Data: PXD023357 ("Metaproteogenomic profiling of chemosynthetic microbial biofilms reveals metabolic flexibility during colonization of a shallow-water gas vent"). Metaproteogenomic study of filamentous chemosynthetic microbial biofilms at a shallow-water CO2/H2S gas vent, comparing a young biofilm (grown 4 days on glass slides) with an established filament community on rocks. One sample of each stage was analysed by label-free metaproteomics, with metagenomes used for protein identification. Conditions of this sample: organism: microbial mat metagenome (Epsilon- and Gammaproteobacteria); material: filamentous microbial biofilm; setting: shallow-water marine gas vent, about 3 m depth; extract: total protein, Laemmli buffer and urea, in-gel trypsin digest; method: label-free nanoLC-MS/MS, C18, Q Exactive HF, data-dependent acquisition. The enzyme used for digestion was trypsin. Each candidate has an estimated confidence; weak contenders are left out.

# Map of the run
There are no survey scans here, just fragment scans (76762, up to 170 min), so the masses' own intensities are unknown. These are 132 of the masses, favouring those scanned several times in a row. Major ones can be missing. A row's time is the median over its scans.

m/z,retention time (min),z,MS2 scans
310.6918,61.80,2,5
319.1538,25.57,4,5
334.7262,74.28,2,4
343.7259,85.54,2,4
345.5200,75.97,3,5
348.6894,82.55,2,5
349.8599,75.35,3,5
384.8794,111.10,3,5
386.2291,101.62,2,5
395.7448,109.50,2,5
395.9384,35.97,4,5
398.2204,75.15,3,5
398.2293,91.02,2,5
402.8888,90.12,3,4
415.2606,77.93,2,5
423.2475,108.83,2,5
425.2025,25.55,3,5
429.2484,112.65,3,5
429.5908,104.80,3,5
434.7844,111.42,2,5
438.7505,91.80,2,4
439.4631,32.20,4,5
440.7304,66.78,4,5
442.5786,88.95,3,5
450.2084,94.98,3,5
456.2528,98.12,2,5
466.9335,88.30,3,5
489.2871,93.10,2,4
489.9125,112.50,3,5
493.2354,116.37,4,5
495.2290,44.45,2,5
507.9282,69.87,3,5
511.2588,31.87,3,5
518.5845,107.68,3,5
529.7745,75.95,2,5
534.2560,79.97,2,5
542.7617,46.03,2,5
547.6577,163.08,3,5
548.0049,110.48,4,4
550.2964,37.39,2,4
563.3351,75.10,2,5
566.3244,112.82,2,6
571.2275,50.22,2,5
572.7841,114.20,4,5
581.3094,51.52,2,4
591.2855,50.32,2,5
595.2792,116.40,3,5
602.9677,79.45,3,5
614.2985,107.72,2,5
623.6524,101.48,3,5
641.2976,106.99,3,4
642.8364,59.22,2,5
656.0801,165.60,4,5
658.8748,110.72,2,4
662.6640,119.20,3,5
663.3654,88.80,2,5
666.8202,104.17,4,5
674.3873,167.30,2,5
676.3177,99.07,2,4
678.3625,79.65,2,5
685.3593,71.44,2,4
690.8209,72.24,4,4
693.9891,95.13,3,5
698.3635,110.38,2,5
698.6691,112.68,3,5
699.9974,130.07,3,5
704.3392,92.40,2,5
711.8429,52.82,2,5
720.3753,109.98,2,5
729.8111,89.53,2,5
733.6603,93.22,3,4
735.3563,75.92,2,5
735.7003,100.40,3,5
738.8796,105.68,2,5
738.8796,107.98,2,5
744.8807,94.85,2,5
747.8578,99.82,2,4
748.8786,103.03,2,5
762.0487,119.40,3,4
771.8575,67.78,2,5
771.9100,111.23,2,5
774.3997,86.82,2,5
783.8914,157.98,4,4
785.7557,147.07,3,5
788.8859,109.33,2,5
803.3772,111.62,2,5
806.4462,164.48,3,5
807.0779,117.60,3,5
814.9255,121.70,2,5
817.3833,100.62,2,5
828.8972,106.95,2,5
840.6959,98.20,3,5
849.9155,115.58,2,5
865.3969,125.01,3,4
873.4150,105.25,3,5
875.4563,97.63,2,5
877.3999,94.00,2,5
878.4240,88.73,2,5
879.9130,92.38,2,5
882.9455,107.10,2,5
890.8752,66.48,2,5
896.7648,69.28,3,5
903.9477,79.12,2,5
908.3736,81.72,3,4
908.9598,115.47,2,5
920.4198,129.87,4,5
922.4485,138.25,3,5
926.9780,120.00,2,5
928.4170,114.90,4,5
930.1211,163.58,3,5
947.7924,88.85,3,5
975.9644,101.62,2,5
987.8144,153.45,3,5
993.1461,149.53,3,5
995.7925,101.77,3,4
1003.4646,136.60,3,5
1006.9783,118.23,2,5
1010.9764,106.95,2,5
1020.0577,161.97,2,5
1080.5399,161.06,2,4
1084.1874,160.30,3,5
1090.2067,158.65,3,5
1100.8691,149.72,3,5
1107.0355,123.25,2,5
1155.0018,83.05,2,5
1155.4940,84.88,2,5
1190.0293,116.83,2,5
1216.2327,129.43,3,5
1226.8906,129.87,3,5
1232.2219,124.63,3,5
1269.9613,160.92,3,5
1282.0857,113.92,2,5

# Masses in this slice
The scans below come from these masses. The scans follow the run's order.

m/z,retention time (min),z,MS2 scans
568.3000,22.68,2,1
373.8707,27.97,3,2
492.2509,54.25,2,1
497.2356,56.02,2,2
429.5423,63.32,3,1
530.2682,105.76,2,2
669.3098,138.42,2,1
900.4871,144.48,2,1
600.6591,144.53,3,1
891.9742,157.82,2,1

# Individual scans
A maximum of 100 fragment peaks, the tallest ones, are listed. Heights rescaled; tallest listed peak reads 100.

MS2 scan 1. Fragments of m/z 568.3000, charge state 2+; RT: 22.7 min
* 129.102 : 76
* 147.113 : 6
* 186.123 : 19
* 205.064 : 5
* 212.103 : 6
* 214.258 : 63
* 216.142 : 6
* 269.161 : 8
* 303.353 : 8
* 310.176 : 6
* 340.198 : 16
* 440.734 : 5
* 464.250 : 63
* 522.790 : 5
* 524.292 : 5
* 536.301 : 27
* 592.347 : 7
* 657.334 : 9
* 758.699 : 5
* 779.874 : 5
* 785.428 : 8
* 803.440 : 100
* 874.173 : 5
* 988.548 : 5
Interpreted peaks:
- 129.10: y1-H2O+
- 147.11: y1+
- 186.12: internal GK
- 205.06: b2+
- 212.10: internal PN
- 269.16: b3-CH4SO+
- 310.18: y2+
- 340.20: internal KPN
- 464.25: y4+
- 536.30: prec-CH4SO++
- 592.35: y5+
- 657.33: internal PNKPGY
- 803.44: y7+
- 988.55: y9+
Candidates, best first:
  M[Oxidation]GKPNKPGYK, probability 0.99

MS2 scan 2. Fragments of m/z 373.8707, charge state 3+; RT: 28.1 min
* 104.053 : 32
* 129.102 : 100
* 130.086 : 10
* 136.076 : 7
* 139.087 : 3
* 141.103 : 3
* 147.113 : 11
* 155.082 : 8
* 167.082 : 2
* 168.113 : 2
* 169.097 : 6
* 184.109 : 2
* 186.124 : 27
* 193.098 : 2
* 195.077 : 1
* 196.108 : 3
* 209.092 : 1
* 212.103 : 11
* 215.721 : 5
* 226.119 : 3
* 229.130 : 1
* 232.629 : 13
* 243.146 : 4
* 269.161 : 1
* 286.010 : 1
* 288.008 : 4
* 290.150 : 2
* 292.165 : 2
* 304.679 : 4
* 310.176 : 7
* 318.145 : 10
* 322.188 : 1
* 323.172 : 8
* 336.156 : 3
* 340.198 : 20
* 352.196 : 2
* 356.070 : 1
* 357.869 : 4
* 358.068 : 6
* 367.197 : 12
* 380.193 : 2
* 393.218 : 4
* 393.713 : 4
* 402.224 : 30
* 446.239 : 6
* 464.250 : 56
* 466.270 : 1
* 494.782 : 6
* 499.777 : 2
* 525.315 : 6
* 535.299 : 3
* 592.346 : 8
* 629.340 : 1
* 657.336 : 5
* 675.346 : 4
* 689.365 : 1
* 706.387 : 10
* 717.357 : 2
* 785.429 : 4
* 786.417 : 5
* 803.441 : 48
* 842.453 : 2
Relative to scan 1, the neutral mass is about 16.00 Da lighter. The peaks in common include that scan's y1+, y2+, y4+, y5+ and y7+.
Interpreted peaks:
- 104.05: Imm-M
- 129.10: y1-H2O+
- 130.09: y1-NH3+
- 136.08: Imm-Y
- 147.11: y1+
- 155.08: internal PG
- 184.11: internal PN-CO
- 186.12: internal GK
- 212.10: internal PN
- 232.63: y4++
- 243.15: internal NK
- 292.17: y2-H2O+
- 310.18: y2+
- 318.15: internal PGY
- 340.20: internal KPN
- 367.20: y3+
- 393.71: y7-NH3++
- 402.22: y7++
- 446.24: y4-H2O+
- 464.25: y4+
- 466.27: y8++
- 494.78: y9++
- 592.35: y5+
- 657.34: internal PNKPGY
- 689.37: y6-NH3+
- 706.39: y6+
- 786.42: y7-NH3+
- 803.44: y7+
Candidates, best first:
  MGKPNKPGYK, probability 0.99

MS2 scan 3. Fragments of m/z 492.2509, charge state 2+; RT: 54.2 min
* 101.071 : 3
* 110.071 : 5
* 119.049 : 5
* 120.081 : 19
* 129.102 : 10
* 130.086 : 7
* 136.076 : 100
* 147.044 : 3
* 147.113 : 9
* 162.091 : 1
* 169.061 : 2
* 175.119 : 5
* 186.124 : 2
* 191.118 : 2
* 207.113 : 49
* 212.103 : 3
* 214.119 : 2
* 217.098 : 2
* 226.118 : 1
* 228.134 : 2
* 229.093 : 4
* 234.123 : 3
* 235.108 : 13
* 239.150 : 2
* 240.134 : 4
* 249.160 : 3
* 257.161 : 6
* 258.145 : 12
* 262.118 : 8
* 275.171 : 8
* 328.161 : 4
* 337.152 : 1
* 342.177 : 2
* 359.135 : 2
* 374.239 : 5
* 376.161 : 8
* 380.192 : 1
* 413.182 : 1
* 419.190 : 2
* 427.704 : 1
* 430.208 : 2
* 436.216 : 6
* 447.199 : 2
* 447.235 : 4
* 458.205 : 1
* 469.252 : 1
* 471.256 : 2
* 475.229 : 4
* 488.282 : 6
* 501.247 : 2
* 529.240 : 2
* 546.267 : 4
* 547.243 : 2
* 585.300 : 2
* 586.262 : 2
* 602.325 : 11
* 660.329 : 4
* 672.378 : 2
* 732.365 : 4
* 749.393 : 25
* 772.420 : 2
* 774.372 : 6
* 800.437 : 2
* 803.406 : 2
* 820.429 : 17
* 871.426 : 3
Interpreted peaks:
- 101.07: Imm-Q
- 120.08: Imm-F
- 129.10: y1-H2O+
- 130.09: y1-NH3+
- 136.08: Imm-Y
- 147.11: y1+
- 186.12: internal NV-CO
- 207.11: a2+
- 214.12: internal NV
- 217.10: b2-H2O+
- 228.13: internal VQ
- 229.09: internal NN
- 234.12: internal FN-CO
- 235.11: b2+
- 257.16: y2-H2O+
- 258.15: y2-NH3+
- 262.12: internal FN
- 275.17: y2+
- 328.16: internal NNV
- 342.18: internal NVQ
- 374.24: y3+
- 376.16: internal FNN
- 447.20: internal AFNN
- 471.26: y4-NH3+
- 475.23: internal FNNV
- 488.28: y4+
- 585.30: y5-NH3+
- 602.33: y5+
- 732.37: y6-NH3+
- 749.39: y6+
- 803.41: y7-NH3+
- 820.43: y7+
Candidates, best first:
  YAFNNVQK, probability 0.99

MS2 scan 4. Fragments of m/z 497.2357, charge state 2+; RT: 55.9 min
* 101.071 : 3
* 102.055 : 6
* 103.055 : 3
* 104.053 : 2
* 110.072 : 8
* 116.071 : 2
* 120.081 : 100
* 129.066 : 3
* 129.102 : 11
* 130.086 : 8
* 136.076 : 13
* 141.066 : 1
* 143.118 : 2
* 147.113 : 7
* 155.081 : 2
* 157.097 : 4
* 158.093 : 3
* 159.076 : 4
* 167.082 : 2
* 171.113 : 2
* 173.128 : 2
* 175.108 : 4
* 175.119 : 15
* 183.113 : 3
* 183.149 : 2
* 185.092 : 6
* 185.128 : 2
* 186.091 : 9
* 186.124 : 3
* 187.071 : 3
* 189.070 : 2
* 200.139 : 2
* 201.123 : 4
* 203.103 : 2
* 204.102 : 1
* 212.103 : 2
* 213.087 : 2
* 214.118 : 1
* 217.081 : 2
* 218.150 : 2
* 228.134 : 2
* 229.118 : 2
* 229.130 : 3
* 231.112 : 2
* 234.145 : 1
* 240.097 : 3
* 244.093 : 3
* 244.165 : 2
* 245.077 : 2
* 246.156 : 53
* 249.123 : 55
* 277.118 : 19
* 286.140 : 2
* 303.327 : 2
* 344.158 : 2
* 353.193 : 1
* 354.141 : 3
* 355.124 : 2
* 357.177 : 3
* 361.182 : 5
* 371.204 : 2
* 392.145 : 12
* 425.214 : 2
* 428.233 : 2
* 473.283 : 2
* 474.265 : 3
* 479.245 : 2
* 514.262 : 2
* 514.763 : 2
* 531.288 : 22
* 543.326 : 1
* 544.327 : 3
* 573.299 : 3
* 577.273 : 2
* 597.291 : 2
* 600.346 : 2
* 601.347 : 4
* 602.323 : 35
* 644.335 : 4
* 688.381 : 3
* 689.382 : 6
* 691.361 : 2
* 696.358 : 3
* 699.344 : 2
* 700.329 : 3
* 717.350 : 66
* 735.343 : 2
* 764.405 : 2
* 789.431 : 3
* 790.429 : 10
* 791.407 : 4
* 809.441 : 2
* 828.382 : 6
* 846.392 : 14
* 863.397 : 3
Interpreted peaks:
- 101.07: internal AG-CO
- 102.06: Imm-E
- 120.08: Imm-F
- 129.07: internal AG
- 143.12: internal GL-CO
- 158.09: y1-NH3+
- 159.08: internal DA-CO
- 171.11: internal GL
- 175.12: y1+
- 187.07: internal DA
- 201.12: internal LD-CO
- 217.08: internal ED-CO
- 229.12: internal LD
- 229.13: y2-NH3+
- 244.09: internal DAG
- 245.08: internal ED
- 246.16: y2+
- 249.12: a2+
- 277.12: b2+
- 286.14: internal GLD
- 344.16: y3-NH3+
- 357.18: internal DAGL
- 361.18: y3+
- 392.15: b3+
- 474.27: y4+
- 514.26: y5-NH3+
- 531.29: y5+
- 602.32: y6+
- 699.34: y7-H2O+
- 700.33: y7-NH3+
- 717.35: y7+
- 828.38: y8-H2O+
- 846.39: y8+
Candidates, best first:
  FEDAGLDAR, probability 0.99

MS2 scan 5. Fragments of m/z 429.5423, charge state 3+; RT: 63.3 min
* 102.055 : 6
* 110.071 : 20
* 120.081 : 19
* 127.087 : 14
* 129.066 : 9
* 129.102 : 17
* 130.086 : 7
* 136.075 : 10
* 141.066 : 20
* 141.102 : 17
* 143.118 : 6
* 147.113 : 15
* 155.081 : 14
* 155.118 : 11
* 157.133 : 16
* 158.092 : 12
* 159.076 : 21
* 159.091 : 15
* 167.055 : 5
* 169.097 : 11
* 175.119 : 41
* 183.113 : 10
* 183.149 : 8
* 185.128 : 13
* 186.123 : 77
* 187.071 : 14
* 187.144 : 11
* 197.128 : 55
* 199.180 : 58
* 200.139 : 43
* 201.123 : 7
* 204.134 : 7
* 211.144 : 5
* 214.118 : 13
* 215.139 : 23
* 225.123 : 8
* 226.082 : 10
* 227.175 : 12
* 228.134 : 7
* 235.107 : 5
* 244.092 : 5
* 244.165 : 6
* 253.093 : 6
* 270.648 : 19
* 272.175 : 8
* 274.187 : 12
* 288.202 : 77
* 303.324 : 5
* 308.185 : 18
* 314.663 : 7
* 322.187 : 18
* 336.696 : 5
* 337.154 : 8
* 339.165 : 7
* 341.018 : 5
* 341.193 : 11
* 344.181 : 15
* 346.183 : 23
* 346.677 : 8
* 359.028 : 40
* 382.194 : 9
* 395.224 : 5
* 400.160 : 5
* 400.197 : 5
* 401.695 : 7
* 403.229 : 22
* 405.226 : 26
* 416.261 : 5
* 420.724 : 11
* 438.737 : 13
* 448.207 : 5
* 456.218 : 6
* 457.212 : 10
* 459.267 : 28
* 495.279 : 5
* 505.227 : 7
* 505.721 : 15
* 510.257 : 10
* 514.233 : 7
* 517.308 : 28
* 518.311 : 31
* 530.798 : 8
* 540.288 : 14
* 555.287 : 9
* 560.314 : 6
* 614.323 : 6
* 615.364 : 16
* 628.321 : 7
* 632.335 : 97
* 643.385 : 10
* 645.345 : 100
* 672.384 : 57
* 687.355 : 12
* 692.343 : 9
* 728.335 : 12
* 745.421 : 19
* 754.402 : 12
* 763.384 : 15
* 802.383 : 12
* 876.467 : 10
Interpreted peaks:
- 102.06: a1+
- 110.07: Imm-H
- 120.08: Imm-F
- 158.09: y1-NH3+
- 175.12: y1+
- 215.14: a2+
- 225.12: b2-H2O+
- 270.65: y4++
- 288.20: y2+
- 339.17: b3-H2O+
- 344.18: y5++
- 401.70: y6++
- 403.23: y3+
- 457.21: y7-NH3++
- 514.23: y8-NH3++
- 540.29: y4+
- 687.36: y5+
- 802.38: y6+
Candidates, best first:
  EINQDFHDIR, probability 0.99

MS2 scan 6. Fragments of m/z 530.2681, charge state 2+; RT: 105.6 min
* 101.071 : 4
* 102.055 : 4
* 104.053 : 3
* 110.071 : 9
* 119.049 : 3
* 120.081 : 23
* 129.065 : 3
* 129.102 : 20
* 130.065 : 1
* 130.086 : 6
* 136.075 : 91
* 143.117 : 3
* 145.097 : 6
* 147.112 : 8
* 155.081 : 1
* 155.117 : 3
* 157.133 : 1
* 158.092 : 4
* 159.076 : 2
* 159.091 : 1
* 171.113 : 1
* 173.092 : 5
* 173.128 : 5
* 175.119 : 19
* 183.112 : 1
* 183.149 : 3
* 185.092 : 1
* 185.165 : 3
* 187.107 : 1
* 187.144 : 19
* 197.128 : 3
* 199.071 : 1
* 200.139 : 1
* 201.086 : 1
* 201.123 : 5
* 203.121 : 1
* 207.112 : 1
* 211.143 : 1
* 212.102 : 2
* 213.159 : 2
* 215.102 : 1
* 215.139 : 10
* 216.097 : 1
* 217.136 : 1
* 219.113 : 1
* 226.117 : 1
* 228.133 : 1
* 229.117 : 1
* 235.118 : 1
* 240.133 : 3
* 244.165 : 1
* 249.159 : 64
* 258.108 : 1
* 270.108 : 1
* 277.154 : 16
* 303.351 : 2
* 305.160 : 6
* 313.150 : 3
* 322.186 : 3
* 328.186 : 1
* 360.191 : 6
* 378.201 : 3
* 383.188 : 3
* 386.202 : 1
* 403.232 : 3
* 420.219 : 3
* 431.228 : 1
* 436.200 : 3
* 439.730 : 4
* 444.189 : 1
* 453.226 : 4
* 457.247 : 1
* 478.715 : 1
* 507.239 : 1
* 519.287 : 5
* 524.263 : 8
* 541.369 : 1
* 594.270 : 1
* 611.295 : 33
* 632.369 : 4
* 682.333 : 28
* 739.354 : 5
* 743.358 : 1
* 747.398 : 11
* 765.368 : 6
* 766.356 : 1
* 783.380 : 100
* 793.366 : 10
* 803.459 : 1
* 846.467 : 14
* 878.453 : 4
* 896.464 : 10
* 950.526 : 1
Interpreted peaks:
- 104.05: Imm-M
- 120.08: Imm-F
- 136.08: Imm-Y
- 145.10: internal TA-CO
- 155.08: internal TA-H2O
- 158.09: y1-NH3+
- 159.08: internal AS
- 173.09: internal TA
- 175.12: y1+
- 187.14: internal LT-CO
- 197.13: internal LT-H2O
- 215.14: internal LT
- 249.16: a2+
- 277.15: b2+
- 305.16: y2-NH3+
- 322.19: y2+
- 360.19: b3-H2O+
- 378.20: b3+
- 383.19: y7-H2O++
- 431.23: b4-H2O+
- 436.20: y3-NH3+
- 439.73: y8-H2O++
- 453.23: y3+
- 507.24: y4-NH3+
- 524.26: y4+
- 594.27: y5-NH3+
- 611.30: y5+
- 682.33: y6+
- 765.37: y7-H2O+
- 766.36: y7-NH3+
- 783.38: y7+
- 878.45: y8-H2O+
- 896.46: y8+
Candidates, best first:
  YLTASAMFR, probability 0.99

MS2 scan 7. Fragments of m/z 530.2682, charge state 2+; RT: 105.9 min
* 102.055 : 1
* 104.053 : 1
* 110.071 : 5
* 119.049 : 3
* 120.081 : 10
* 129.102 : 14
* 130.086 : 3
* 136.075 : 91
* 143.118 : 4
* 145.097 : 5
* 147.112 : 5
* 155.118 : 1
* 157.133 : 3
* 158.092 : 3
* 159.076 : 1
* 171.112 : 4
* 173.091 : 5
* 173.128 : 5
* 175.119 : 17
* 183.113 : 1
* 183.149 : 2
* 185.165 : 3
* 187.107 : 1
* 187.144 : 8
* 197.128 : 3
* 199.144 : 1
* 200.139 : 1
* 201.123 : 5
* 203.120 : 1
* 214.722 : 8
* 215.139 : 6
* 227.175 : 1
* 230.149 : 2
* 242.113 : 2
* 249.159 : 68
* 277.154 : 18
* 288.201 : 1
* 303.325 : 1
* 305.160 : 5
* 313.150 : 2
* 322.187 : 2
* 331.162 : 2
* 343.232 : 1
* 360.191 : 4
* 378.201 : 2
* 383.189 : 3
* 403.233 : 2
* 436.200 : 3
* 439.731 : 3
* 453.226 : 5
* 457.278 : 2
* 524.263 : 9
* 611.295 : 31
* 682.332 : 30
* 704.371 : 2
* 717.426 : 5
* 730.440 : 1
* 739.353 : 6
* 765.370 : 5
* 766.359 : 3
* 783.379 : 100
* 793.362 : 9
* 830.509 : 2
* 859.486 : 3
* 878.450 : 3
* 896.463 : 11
Same precursor as scan 6 and at about the same time. Recurring here: that scan's y1+, y2+, y3+, y4+, y5+, y6+, y7+ and y8+.
Interpreted peaks:
- 104.05: Imm-M
- 120.08: Imm-F
- 136.08: Imm-Y
- 145.10: internal TA-CO
- 158.09: y1-NH3+
- 159.08: internal AS
- 173.09: internal TA
- 175.12: y1+
- 187.14: internal LT-CO
- 197.13: internal LT-H2O
- 215.14: internal LT
- 249.16: a2+
- 277.15: b2+
- 305.16: y2-NH3+
- 322.19: y2+
- 331.16: internal TASA
- 360.19: b3-H2O+
- 378.20: b3+
- 383.19: y7-H2O++
- 436.20: y3-NH3+
- 439.73: y8-H2O++
- 453.23: y3+
- 524.26: y4+
- 611.30: y5+
- 682.33: y6+
- 765.37: y7-H2O+
- 766.36: y7-NH3+
- 783.38: y7+
- 878.45: y8-H2O+
- 896.46: y8+
Candidates, best first:
  YLTASAMFR, probability 0.99

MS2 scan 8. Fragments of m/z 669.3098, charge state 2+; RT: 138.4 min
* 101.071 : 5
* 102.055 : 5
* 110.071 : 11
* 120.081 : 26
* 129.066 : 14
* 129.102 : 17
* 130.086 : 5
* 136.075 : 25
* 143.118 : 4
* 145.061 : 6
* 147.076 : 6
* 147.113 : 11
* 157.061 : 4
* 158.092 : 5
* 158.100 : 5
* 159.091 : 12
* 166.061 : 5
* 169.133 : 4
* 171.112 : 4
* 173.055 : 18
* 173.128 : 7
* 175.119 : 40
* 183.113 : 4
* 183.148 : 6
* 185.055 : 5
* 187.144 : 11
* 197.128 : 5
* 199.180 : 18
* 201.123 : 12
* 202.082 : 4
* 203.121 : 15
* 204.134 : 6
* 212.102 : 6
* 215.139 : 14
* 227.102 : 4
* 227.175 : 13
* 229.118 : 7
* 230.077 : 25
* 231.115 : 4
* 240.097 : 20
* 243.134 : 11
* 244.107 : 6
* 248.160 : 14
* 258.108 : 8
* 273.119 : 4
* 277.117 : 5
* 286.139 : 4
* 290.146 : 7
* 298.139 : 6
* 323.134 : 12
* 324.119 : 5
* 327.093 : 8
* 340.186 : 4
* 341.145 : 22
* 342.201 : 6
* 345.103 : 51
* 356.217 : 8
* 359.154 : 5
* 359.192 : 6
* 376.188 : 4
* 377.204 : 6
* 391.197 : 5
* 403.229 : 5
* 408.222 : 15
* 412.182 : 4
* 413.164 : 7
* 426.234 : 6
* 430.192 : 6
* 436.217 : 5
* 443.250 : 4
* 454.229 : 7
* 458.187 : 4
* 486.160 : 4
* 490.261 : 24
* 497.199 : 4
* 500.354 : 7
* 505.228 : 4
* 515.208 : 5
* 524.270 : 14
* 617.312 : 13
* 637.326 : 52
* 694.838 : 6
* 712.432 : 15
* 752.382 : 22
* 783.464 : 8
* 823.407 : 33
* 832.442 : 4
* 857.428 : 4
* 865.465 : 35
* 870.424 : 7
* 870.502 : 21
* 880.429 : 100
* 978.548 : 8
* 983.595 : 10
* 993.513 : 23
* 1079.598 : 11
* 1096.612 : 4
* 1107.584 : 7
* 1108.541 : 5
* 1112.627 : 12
Interpreted peaks: no ion series assigned
Candidates, best first: unassigned

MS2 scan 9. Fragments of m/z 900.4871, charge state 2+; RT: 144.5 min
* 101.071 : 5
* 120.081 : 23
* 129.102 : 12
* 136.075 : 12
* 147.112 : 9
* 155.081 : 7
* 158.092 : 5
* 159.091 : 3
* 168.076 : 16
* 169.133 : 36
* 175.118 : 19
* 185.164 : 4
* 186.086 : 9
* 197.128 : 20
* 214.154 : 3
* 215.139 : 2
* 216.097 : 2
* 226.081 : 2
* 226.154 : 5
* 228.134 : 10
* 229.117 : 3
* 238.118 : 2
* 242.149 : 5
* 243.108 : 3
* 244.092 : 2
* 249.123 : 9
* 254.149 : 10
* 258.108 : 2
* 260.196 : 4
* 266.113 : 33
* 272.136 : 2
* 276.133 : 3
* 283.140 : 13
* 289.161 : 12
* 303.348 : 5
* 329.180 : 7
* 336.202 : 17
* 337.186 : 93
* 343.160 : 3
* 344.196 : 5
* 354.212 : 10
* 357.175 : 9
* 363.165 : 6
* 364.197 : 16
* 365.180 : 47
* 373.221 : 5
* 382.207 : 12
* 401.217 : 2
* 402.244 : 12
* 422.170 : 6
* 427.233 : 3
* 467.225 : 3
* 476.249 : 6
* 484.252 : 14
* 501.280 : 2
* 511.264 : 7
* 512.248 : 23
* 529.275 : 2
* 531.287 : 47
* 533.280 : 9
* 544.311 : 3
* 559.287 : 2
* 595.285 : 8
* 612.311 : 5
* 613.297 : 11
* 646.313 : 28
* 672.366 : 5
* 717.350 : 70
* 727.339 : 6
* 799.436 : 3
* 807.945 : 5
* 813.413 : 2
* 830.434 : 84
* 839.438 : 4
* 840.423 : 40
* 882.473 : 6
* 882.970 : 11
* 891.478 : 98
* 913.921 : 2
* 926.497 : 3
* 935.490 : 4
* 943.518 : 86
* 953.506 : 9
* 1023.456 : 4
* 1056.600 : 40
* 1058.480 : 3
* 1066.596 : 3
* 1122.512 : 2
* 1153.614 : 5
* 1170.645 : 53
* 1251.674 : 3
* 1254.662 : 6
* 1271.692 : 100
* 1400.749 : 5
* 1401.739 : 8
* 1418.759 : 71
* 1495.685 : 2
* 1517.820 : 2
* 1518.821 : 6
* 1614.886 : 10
Interpreted peaks:
- 101.07: a1+
- 120.08: Imm-F
- 155.08: internal GP
- 158.09: a2+
- 168.08: b2-H2O+
- 169.13: internal PV-CO
- 175.12: y1+
- 186.09: b2+
- 197.13: internal PV
- 216.10: internal TN
- 228.13: internal NL
- 249.12: internal FT
- 254.15: internal GPV
- 266.11: b3-NH3+
- 272.14: y2-NH3+
- 283.14: b3+
- 289.16: y2+
- 329.18: internal TNL
- 344.20: internal PVF
- 354.21: a4+
- 357.18: internal EIN
- 363.17: internal FTN
- 364.20: b4-H2O+
- 365.18: b4-NH3+
- 382.21: b4+
- 401.22: internal GPVF
- 402.24: y3+
- 476.25: internal FTNL
- 501.28: a5+
- 511.26: b5-H2O+
- 512.25: b5-NH3+
- 529.28: b5+
- 531.29: y4+
- 559.29: internal PVFTN
- 612.31: b6-H2O+
- 613.30: b6-NH3+
- 646.31: y5+
- 672.37: internal PVFTNL
- 717.35: y6+
- 727.34: b7-NH3+
- 799.44: y14-NH3++
- 807.95: y14++
- 813.41: y7-NH3+
- 830.43: y7+
- 839.44: b8-H2O+
- 840.42: b8-NH3+
- 891.48: prec-H2O++
- 926.50: y8-NH3+
- 943.52: y8+
- 953.51: b9-NH3+
- 1056.60: y9+
- 1066.60: b10-NH3+
- 1153.61: y10-NH3+
- 1170.65: y10+
- 1251.67: b12-H2O+
- 1254.66: y11-NH3+
- 1271.69: y11+
- 1400.75: y12-H2O+
- 1401.74: y12-NH3+
- 1418.76: y12+
- 1517.82: y13+
- 1614.89: y14+
Candidates, best first:
  QGPVFTNLLLADEINR, probability 0.99

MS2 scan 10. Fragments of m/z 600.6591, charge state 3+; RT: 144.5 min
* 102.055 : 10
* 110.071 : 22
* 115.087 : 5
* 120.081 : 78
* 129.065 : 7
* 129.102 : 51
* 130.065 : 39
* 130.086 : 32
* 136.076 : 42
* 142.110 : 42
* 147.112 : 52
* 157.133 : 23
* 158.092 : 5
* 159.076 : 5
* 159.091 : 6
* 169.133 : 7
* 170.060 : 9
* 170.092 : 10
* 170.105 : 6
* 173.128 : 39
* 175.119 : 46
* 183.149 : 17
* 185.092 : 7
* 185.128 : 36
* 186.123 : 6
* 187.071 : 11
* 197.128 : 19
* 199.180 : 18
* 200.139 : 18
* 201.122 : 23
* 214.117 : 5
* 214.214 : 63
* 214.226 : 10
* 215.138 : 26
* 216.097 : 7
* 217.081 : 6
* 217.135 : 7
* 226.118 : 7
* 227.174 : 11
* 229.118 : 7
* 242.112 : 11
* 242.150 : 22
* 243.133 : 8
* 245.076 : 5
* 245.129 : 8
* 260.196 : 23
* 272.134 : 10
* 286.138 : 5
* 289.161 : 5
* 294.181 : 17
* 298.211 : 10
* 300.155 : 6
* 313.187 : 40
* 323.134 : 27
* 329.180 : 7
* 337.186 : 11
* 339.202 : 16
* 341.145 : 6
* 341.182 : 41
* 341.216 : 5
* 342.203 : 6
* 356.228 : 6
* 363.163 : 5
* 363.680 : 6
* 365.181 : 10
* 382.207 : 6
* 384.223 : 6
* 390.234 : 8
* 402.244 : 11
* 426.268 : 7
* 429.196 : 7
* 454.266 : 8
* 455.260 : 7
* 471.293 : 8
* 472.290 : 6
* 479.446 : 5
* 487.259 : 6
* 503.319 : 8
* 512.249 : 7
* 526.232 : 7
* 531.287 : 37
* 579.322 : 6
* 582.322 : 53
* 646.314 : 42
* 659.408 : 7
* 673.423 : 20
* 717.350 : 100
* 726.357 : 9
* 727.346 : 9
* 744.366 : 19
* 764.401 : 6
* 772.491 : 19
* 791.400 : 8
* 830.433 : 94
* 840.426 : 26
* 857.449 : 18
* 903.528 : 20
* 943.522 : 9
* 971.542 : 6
The same neutral mass as scan 9, in a different charge state and at about the same time. Recurring here: scan 9's y1+, y2+, y3+, y4+, y5+, y6+, y7+ and y8+.
Interpreted peaks:
- 102.06: Imm-E
- 120.08: Imm-F
- 158.09: a2+
- 175.12: y1+
- 272.13: y2-NH3+
- 289.16: y2+
- 298.21: internal LLA
- 300.16: internal LAD
- 329.18: internal TNL
- 341.22: internal NLL
- 363.16: internal FTN
- 365.18: b4-NH3+
- 382.21: b4+
- 402.24: y3+
- 429.20: internal LADE
- 512.25: b5-NH3+
- 531.29: y4+
- 646.31: y5+
- 717.35: y6+
- 726.36: b7-H2O+
- 727.35: b7-NH3+
- 744.37: b7+
- 830.43: y7+
- 840.43: b8-NH3+
- 857.45: b8+
- 943.52: y8+
Candidates, best first:
  QGPVFTNLLLADEINR, probability 0.99

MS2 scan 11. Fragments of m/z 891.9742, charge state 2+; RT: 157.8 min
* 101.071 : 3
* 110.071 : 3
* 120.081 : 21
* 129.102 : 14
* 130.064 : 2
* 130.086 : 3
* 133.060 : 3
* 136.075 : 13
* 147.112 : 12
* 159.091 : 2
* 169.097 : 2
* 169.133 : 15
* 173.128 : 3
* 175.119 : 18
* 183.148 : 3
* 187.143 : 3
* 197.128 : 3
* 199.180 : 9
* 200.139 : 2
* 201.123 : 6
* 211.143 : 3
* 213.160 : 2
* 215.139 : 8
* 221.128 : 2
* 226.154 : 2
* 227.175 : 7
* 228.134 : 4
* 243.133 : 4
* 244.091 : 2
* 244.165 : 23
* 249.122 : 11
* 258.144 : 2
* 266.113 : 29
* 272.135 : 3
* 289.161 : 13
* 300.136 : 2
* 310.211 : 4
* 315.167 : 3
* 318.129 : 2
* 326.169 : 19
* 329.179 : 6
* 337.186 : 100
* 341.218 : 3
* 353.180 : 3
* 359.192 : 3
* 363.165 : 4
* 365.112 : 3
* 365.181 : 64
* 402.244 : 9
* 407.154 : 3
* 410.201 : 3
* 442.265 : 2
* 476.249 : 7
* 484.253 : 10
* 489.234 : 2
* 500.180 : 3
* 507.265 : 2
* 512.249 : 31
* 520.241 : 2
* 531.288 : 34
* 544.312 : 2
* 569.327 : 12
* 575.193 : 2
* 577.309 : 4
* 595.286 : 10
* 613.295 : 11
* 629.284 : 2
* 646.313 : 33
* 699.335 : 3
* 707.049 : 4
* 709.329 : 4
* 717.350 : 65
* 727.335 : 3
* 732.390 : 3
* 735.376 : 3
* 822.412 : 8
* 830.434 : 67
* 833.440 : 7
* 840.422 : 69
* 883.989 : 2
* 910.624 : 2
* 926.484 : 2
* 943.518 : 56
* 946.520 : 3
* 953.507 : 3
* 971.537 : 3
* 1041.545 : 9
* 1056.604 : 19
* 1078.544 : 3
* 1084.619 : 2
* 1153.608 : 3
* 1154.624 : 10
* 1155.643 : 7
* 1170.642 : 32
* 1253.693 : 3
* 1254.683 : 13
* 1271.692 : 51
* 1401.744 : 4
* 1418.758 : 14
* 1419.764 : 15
Compared with scan 10, this peptide measures about 17.02 Da lighter. Recurring here: that scan's y1+, y2+, y3+, y4+, y5+, y6+, y7+ and y8+. Moved by the same mass: scan 10's b4+ to 365.18, b7+ to 727.34, b8+ to 840.42.
Interpreted peaks:
- 101.07: Imm-Q
- 120.08: Imm-F
- 169.13: internal PV-CO
- 175.12: y1+
- 197.13: internal PV
- 199.18: internal LL-CO
- 200.14: internal NL-CO
- 215.14: internal EI-CO
- 221.13: internal FT-CO
- 227.18: internal LL
- 228.13: internal NL
- 243.13: internal EI
- 249.12: internal FT
- 266.11: b3+
- 272.14: y2-NH3+
- 289.16: y2+
- 329.18: internal TNL
- 337.19: a4+
- 341.22: internal NLL
- 363.17: internal FTN
- 365.18: b4+
- 402.24: y3+
- 442.27: internal TNLL
- 476.25: internal FTNL
- 484.25: a5+
- 512.25: b5+
- 531.29: y4+
- 577.31: y10-NH3++
- 595.29: b6-H2O+
- 613.30: b6+
- 629.28: y5-NH3+
- 646.31: y5+
- 699.34: y6-H2O+
- 709.33: b7-H2O+
- 717.35: y6+
- 727.34: b7+
- 822.41: b8-H2O+
- 830.43: y7+
- 840.42: b8+
- 926.48: y8-NH3+
- 943.52: y8+
- 953.51: b9+
- 1056.60: y9+
- 1153.61: y10-NH3+
- 1170.64: y10+
- 1271.69: y11+
- 1401.74: y12-NH3+
- 1418.76: y12+
- 1419.76: y12+ M+1
Candidates, best first:
  [Gln->pyro-Glu]-QGPVFTNLLLADEINR, probability 0.99

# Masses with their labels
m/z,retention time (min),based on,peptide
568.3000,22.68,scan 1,M[Oxidation]GKPNKPGYK
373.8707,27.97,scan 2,MGKPNKPGYK
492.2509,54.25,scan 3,YAFNNVQK
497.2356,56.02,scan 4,FEDAGLDAR
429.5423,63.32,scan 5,EINQDFHDIR
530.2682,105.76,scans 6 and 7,YLTASAMFR
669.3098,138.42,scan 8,unknown
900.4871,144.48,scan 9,QGPVFTNLLLADEINR
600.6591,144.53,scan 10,QGPVFTNLLLADEINR
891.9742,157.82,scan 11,[Gln->pyro-Glu]-QGPVFTNLLLADEINR